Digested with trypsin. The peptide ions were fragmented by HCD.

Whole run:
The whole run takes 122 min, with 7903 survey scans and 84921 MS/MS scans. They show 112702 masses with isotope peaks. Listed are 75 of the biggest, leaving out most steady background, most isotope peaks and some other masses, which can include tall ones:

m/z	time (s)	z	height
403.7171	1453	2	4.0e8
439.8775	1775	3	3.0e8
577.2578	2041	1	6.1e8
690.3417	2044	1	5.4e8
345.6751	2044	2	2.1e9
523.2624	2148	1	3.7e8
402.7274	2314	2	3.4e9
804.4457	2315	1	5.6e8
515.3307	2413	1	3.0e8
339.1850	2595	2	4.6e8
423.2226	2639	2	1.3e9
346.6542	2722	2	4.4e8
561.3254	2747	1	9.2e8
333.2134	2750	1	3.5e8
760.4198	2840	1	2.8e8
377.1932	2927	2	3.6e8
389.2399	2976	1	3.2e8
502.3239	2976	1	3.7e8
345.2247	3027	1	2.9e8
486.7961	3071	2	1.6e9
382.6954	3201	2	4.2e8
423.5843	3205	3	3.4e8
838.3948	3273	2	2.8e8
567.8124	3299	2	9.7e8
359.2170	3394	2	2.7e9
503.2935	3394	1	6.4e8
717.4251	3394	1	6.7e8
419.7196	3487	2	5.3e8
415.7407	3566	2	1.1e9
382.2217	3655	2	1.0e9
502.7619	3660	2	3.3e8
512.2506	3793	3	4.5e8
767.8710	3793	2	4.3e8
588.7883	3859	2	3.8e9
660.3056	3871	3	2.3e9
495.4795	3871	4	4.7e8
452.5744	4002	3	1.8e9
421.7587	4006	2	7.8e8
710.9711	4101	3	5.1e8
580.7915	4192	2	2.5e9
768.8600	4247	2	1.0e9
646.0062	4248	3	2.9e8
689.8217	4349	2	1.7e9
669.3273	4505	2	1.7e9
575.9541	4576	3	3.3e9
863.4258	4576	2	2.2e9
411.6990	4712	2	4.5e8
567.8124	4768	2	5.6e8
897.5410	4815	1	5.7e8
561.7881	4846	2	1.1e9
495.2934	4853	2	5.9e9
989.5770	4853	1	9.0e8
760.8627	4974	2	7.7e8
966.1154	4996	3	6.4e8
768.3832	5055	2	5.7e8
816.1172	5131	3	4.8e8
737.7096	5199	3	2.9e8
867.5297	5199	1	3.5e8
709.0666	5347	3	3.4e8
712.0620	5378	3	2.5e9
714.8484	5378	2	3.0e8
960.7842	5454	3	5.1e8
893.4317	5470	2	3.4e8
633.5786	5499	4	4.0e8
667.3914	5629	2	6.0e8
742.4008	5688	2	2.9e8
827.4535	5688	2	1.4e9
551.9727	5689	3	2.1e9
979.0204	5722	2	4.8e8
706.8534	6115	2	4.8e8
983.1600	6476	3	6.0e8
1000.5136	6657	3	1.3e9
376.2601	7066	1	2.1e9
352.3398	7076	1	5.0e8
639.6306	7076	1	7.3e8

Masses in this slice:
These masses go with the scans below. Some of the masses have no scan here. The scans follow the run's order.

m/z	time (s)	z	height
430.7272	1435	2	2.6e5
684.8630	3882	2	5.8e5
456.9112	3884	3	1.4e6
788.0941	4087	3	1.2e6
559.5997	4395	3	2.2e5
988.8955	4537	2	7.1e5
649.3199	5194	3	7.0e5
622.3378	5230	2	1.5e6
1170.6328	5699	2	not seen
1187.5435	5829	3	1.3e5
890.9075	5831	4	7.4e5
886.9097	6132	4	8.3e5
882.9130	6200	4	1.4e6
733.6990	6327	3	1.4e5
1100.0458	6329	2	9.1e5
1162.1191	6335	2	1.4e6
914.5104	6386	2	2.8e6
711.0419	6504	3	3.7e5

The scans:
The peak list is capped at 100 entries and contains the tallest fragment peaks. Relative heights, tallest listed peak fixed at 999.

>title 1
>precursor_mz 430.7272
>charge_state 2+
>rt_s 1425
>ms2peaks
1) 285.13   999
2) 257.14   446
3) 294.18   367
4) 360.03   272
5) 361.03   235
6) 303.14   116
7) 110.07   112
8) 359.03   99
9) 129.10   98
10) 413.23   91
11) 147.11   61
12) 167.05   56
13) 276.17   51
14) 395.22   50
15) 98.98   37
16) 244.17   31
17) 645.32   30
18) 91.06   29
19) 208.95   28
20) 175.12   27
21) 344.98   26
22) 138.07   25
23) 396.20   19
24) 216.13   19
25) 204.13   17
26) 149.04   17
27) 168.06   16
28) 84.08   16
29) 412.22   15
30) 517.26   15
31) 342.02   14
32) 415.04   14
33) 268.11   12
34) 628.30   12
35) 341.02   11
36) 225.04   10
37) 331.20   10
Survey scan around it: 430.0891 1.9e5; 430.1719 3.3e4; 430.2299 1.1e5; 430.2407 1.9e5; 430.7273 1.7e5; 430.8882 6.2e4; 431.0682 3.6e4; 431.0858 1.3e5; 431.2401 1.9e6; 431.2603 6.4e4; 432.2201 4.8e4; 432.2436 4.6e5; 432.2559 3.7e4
Possible identities:
1. SKQDASPK - 75%
Peak annotations:
84.08	imm. K-NH3
129.10	y1-H2O+
147.11	y1+
216.13	b2+
244.17	y2+
331.20	y3+
517.26	y5+
628.30	y6-NH3+
645.32	y6+

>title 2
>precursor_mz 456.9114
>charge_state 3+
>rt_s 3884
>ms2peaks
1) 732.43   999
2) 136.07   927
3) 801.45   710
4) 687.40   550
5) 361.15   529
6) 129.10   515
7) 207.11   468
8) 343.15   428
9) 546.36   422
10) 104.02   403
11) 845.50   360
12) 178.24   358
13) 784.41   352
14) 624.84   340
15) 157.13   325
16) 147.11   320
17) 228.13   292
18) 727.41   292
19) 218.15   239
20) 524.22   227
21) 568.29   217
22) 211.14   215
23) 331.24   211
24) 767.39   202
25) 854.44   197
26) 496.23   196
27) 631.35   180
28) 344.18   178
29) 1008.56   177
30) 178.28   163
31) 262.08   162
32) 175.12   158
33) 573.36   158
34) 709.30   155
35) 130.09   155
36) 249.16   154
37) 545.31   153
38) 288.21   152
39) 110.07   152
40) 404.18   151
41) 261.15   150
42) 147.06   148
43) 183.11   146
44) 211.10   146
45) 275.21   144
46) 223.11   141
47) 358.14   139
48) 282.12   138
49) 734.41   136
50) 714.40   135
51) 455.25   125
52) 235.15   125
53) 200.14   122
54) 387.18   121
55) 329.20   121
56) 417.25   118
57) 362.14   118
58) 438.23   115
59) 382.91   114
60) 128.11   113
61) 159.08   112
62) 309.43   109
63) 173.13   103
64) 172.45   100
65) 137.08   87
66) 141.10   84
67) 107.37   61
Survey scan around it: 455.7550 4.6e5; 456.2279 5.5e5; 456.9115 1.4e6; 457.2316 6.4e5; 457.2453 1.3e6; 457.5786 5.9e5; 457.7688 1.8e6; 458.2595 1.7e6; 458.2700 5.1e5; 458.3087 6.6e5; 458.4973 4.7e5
Possible identities:
1. C[+71.0371]SVYIGEGTLKK - 90%
Peak annotations:
129.10	y1-H2O+
130.09	y1-NH3+
136.07	imm. Y
137.08	imm. Y M+1
147.06	a1+
147.11	y1+
262.08	b2+
275.21	y2+
329.20	y6-H2O++
343.15	b3-H2O+
361.15	b3+
524.22	b4+
545.31	y10-H2O++
546.36	y5+
714.40	y7-H2O+
732.43	y7+
845.50	y8+
1008.56	y9+

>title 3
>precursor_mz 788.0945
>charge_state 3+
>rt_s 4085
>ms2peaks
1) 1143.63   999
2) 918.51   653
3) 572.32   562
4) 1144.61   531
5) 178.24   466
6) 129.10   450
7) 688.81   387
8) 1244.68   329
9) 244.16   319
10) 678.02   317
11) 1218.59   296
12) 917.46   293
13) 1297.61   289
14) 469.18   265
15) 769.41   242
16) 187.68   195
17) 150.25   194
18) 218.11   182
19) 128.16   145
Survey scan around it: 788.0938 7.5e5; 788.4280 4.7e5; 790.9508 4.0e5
Possible identities:
1. YSKPDGGIVVTTPQSVATADVKK as its M+1 isotope - 60%
Peak annotations:
129.10	y1-H2O+
572.32	y11++
917.46	b9+
918.51	y9+
1143.63	y11+
1244.68	y12+

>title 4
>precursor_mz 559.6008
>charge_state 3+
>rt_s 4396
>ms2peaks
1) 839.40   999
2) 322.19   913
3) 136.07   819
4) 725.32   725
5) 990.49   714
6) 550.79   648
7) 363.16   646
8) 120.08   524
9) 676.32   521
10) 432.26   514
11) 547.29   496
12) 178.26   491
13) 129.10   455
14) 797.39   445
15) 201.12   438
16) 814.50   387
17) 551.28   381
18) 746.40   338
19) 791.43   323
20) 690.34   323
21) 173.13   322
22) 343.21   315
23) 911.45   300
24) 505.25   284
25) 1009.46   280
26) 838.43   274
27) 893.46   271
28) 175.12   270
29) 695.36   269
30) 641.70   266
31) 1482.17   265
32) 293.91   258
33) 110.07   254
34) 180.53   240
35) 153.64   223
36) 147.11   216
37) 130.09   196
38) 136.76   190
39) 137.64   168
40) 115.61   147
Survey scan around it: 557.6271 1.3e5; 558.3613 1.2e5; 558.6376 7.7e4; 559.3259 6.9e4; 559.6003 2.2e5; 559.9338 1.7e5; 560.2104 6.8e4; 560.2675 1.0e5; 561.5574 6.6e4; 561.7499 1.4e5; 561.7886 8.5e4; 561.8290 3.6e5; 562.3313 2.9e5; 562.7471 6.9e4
Possible identities:
1. HVHMYGIYEDSIGR - 99%
Peak annotations:
110.07	imm. H
136.07	imm. Y
175.12	y1+
363.16	b6++
432.26	y4+
505.25	y9++
547.29	y5+
676.32	y6+
725.32	b6+
839.40	y7+

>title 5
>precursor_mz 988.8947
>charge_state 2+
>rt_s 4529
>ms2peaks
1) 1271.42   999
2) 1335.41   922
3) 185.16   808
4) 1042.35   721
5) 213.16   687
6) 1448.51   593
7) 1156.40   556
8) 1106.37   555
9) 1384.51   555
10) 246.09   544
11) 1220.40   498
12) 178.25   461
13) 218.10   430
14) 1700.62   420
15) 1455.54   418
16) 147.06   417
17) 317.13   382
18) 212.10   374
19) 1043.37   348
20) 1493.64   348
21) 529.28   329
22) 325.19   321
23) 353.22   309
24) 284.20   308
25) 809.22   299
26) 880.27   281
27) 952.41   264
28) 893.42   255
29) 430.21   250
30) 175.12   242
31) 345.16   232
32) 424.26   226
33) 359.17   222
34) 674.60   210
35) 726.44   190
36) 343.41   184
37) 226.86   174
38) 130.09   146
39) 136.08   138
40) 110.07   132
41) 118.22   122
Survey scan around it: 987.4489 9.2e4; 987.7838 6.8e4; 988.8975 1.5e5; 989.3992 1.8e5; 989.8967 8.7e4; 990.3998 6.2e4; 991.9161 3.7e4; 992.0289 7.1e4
Possible identities:
1. VIAC[Propionamide]AIDNPEAC[Propionamide]EM[Oxidation]C[Propionamide]SG with a sodium ion in place of a proton (+21.982 Da) (unlocalised) - 40%
Peak annotations:
185.16	a2+
213.16	b2+
284.20	b3+
317.13	int. AC[+71.0371]A
359.17	int. IAC[+71.0371]
529.28	b5+
809.22	y6+
880.27	y7+
1106.37	y9+
1156.40	y10-CH4SO+
1220.40	y10+
1271.42	y11-CH4SO+
1335.41	y11+
1384.51	y12-CH4SO+
1448.51	y12+
1493.64	b13+

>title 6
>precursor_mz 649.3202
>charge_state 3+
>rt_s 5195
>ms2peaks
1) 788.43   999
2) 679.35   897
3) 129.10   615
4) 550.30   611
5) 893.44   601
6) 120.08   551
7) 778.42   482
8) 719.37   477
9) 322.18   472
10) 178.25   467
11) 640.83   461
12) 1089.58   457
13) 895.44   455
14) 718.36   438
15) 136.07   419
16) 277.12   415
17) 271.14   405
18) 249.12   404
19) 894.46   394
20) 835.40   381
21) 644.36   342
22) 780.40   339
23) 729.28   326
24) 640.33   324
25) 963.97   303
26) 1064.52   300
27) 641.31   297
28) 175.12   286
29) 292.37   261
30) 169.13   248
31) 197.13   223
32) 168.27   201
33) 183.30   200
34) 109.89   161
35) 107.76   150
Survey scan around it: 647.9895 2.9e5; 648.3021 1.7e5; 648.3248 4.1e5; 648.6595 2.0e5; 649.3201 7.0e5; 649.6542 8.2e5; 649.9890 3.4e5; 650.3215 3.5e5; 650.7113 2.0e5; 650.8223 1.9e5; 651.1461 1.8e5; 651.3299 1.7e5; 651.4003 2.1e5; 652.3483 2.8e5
Possible identities:
1. FEEHWKPVDVEVEFR - 99%
Peak annotations:
120.08	imm. F
175.12	y1+
249.12	a2+
277.12	b2+
322.18	y2+
550.30	y4+
679.35	y5+
778.42	y6+
893.44	y7+
1089.58	y9+

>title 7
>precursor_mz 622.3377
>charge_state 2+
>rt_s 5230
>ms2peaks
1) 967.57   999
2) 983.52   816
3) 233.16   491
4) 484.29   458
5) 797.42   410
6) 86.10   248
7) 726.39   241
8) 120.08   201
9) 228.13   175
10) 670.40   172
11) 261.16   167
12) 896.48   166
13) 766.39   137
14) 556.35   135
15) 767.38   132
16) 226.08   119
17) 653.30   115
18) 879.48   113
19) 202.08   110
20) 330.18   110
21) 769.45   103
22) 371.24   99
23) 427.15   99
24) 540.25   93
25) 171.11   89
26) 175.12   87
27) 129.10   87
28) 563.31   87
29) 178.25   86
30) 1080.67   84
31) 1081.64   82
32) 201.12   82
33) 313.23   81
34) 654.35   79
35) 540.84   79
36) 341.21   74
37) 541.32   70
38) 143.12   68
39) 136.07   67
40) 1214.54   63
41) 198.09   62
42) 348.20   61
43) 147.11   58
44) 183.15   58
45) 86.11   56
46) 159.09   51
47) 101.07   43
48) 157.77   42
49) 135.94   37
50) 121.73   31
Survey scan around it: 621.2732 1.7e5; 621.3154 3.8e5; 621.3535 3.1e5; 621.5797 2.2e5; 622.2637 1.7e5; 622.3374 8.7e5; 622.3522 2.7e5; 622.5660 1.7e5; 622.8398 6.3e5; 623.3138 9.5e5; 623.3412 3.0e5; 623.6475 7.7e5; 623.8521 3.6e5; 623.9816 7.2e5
Possible identities:
1. FISVAYTLSSR - 99%
Peak annotations:
86.10	imm. L/I
120.08	imm. F
136.07	imm. Y
143.12	int. VA-CO
171.11	int. VA
175.12	y1+
233.16	a2+
261.16	b2+
330.18	b3-H2O+
348.20	b3+
563.31	y5+
726.39	y6+
797.42	y7+
896.48	y8+
983.52	y9+

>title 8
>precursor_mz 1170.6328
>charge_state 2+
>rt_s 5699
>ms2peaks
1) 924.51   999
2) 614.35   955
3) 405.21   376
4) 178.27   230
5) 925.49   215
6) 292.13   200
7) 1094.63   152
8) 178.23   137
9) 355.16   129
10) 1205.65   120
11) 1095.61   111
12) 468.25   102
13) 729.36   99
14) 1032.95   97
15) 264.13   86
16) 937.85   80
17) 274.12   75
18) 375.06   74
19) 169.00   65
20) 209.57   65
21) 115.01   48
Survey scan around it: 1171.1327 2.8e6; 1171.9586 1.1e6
Possible identities:
1. QYLITQNGSIQGLPNVPQELK - 90%
Peak annotations:
264.13	a2+
274.12	b2-H2O+
292.13	b2+
355.16	int. PQE
405.21	b3+
468.25	int. PQEL
614.35	y5+
924.51	y8+
1094.63	y10+
1205.65	y11-NH3+

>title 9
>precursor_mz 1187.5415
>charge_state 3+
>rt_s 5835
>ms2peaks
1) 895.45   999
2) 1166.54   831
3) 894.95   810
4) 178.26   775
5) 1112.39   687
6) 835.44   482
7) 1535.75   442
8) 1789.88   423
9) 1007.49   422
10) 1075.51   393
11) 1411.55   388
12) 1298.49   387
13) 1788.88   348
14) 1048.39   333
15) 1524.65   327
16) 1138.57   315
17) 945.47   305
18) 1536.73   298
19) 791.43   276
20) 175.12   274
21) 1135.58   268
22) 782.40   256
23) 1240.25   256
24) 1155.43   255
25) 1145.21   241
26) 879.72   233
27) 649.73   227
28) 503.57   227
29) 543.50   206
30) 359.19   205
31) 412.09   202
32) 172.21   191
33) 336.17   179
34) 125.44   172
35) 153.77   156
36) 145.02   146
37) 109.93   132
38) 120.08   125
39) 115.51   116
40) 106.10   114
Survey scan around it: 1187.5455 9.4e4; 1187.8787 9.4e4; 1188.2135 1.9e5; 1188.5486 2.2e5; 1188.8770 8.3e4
Possible identities:
1. DM[Oxidation]GGRDEGYDWLIM[Oxidation]TPGVGLDDKGDALGQQYR - 90%
Peak annotations:
175.12	y1+
649.73	b11++
835.44	y7+
894.95	y17++
895.45	y17++ M+1
945.47	y18++
1007.49	y9+
1048.39	b10-CH4SO+
1075.51	y20++
1112.39	b10+
1135.58	y10+
1298.49	b11+
1411.55	b12+
1524.65	b13+
1535.75	y14+
1788.88	y17+
1789.88	y17+ M+1

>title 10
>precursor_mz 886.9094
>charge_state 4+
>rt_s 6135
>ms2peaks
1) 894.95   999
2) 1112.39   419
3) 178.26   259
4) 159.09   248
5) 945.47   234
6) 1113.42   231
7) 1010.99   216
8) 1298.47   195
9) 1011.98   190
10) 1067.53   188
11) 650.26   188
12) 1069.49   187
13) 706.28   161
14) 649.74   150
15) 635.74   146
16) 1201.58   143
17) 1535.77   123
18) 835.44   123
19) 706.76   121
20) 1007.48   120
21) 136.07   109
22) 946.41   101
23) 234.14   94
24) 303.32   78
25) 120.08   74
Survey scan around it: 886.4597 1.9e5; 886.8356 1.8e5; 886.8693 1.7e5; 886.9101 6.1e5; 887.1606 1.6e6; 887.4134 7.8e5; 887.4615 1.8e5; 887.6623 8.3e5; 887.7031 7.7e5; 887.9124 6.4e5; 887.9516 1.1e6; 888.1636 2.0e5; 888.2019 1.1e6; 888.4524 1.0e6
Relative to scan 9, this peptide measures about 15.99 Da lighter. Shared peaks include scan 9's b10+, b11+, b11++, y7+, y9+, y14+, y17++ and y18++. Shifted by that mass, divided by the ion's charge: scan 9's y20++ to 1067.53.
Possible identities:
1. DM[Oxidation]GGRDEGYDWLIMTPGVGLDDKGDALGQQYR - 90%
Peak annotations:
136.07	imm. Y
159.09	imm. W
649.74	b11++
706.28	b12++
835.44	y7+
894.95	y17++
945.47	y18++
1007.48	y9+
1010.99	y19++
1067.53	y20++
1112.39	b10+
1298.47	b11+
1535.77	y14+

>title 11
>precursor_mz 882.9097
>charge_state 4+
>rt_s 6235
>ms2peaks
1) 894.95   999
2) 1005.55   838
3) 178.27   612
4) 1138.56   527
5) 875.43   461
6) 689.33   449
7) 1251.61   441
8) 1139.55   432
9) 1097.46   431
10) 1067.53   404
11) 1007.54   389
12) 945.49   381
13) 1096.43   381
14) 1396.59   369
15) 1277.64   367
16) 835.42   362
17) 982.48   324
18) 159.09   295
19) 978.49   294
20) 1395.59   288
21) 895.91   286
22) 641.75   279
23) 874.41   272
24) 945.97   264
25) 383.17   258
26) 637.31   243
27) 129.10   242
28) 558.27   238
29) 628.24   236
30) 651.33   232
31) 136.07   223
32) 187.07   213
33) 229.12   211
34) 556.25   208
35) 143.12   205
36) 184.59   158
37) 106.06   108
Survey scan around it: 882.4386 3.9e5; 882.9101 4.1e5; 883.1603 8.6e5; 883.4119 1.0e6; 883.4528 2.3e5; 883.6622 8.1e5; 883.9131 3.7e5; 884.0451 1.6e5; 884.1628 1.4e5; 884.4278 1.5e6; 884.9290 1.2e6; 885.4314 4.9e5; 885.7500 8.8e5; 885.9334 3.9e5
Relative to scan 10, this peptide measures about 16.00 Da lighter. Shared peaks include that scan's y17++, y18++ and y20++. Moved by the same mass, divided by the ion's charge: scan 10's b11++ to 641.75.
Possible identities:
1. DMGGRDEGYDWLIMTPGVGLDDKGDALGQQYR - 60%
Peak annotations:
136.07	imm. Y
159.09	imm. W
641.75	b11++
651.33	y5+
894.95	y17++
945.49	y18++
1067.53	y20++
1138.56	y31+++
1395.59	b12+
1396.59	b12+ M+1

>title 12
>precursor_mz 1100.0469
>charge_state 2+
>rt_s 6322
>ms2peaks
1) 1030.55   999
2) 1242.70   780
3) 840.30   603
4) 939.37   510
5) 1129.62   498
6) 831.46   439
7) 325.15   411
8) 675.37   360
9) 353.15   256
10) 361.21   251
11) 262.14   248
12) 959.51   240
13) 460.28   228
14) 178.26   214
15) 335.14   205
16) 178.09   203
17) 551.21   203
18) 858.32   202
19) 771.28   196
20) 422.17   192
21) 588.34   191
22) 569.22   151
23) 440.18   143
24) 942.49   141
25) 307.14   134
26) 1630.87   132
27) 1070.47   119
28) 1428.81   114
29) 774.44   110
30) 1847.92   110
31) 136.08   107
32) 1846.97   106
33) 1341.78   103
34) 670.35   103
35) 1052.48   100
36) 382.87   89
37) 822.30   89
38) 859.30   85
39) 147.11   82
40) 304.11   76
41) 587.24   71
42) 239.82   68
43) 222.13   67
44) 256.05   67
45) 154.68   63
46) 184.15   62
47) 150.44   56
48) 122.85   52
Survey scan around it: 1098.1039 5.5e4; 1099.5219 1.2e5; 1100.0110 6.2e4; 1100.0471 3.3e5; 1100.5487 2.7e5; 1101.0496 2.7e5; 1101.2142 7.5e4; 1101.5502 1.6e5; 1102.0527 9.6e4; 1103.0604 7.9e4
Possible identities:
1. [Acetyl]-YFSESDSVLVAQGVSGAVVDK - 90%
Peak annotations:
136.08	imm. Y
147.11	y1+
178.09	a1+
262.14	y2+
304.11	int. SES
325.15	a2+
335.14	b2-H2O+
353.15	b2+
361.21	y3+
422.17	b3-H2O+
440.18	b3+
460.28	y4+
551.21	b4-H2O+
569.22	b4+
588.34	y6+
675.37	y7+
771.28	b6+
774.44	y8+
831.46	y9+
840.30	b7-H2O+
858.32	b7+
939.37	b8-H2O+
942.49	y10-NH3+
959.51	y10+
1030.55	y11+
1070.47	b9+
1129.62	y12+
1242.70	y13+
1341.78	y14+
1428.81	y15+
1630.87	y17+
1846.97	y19+

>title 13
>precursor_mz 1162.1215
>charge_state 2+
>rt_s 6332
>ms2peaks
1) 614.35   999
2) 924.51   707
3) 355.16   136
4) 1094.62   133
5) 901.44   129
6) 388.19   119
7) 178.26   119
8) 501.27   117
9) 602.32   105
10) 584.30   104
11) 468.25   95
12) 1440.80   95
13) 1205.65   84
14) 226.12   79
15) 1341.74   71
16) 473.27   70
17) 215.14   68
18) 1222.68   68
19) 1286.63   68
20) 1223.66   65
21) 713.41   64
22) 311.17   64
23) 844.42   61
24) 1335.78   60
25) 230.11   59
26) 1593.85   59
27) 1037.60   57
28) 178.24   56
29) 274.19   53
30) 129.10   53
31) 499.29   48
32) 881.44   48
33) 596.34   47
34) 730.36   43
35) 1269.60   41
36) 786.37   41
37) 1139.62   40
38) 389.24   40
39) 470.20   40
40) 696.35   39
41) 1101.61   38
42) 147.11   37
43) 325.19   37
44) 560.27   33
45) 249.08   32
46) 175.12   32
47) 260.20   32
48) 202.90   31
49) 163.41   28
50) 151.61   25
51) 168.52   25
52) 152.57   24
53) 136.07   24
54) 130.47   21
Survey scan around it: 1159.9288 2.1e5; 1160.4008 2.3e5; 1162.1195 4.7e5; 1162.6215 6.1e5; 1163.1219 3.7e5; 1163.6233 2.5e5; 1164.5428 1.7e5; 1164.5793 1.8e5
Compared with scan 8, this peptide measures about 17.02 Da lighter. The peaks in common include that scan's y5+, y8+ and y10+. Moved by the same mass: scan 8's b3+ to 388.19.
Possible identities:
1. [Gln->pyro-Glu]-QYLITQNGSIQGLPNVPQELK - 99%
Peak annotations:
129.10	y1-H2O+
136.07	imm. Y
147.11	y1+
215.14	int. IT
226.12	int. PQ
230.11	int. TQ
260.20	y2+
311.17	int. PNV
325.19	int. LPN
355.16	int. PQE
388.19	b3+
389.24	y3+
468.25	int. PQEL
473.27	a4+
499.29	y4-H2O+
501.27	b4+
584.30	b5-H2O+
596.34	y5-H2O+
602.32	b5+
614.35	y5+
713.41	y6+
844.42	b7+
901.44	b8+
924.51	y8+
1037.60	y9+
1094.62	y10+
1205.65	y11-NH3+
1222.68	y11+
1269.60	b12-NH3+
1286.63	b12+
1335.78	y12+
1593.85	y15+

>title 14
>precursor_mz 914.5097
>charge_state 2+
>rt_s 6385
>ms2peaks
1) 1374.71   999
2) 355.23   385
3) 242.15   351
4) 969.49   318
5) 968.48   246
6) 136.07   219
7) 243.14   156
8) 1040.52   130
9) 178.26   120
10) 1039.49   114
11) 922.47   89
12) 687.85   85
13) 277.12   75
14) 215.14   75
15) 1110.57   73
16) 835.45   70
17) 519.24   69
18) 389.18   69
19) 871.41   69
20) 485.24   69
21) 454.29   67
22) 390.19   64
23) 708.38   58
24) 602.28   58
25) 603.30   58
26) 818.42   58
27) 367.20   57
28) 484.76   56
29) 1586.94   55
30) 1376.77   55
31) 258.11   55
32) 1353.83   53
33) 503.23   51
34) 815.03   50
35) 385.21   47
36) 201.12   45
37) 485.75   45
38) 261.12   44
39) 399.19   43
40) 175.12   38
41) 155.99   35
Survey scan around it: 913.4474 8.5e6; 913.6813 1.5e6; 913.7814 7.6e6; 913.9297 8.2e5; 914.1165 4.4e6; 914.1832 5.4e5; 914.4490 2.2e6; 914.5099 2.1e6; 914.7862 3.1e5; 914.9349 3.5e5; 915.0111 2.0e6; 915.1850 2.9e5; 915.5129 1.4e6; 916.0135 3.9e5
Possible identities:
1. IQLVPQNISPWTYLR - 90%
Peak annotations:
136.07	imm. Y
175.12	y1+
201.12	int. IS
242.15	b2+
355.23	b3+
818.42	y6-NH3+
835.45	y6+
922.47	y7+
1374.71	y11+

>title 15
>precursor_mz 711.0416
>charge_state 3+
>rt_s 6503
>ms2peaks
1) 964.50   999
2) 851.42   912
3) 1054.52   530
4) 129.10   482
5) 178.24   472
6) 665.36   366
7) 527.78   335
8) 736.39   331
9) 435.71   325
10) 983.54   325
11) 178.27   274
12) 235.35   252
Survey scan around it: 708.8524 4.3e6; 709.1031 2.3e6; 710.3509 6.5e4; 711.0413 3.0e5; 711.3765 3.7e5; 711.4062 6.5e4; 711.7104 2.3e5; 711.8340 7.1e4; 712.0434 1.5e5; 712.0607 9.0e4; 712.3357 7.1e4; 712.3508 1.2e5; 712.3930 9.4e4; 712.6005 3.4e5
Possible identities:
1. KSPM[Oxidation]GPQGAIAILDALEEFK - 90%
Peak annotations:
129.10	y1-H2O+
435.71	b9++
527.78	b11++
665.36	y5+
736.39	y6+
851.42	y7+
964.50	y8+
1054.52	b11+

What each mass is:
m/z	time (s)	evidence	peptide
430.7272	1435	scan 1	SKQDASPK (uncertain)
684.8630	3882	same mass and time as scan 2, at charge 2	C[+71.0371]SVYIGEGTLKK
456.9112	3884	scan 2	C[+71.0371]SVYIGEGTLKK
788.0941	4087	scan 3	YSKPDGGIVVTTPQSVATADVKK as its M+1 isotope (uncertain)
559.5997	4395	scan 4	HVHMYGIYEDSIGR
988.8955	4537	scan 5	VIAC[Propionamide]AIDNPEAC[Propionamide]EM[Oxidation]C[Propionamide]SG + a sodium ion in place of a proton (+21.982 Da) (site open) (only a guess)
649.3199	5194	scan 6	FEEHWKPVDVEVEFR
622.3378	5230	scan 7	FISVAYTLSSR
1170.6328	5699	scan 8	QYLITQNGSIQGLPNVPQELK
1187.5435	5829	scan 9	DM[Oxidation]GGRDEGYDWLIM[Oxidation]TPGVGLDDKGDALGQQYR
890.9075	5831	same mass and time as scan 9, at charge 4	DM[Oxidation]GGRDEGYDWLIM[Oxidation]TPGVGLDDKGDALGQQYR
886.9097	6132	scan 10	DM[Oxidation]GGRDEGYDWLIMTPGVGLDDKGDALGQQYR
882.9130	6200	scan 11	DMGGRDEGYDWLIMTPGVGLDDKGDALGQQYR (uncertain)
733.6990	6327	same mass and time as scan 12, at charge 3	[Acetyl]-YFSESDSVLVAQGVSGAVVDK
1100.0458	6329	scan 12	[Acetyl]-YFSESDSVLVAQGVSGAVVDK
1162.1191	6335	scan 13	[Gln->pyro-Glu]-QYLITQNGSIQGLPNVPQELK
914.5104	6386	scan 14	IQLVPQNISPWTYLR
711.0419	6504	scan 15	KSPM[Oxidation]GPQGAIAILDALEEFK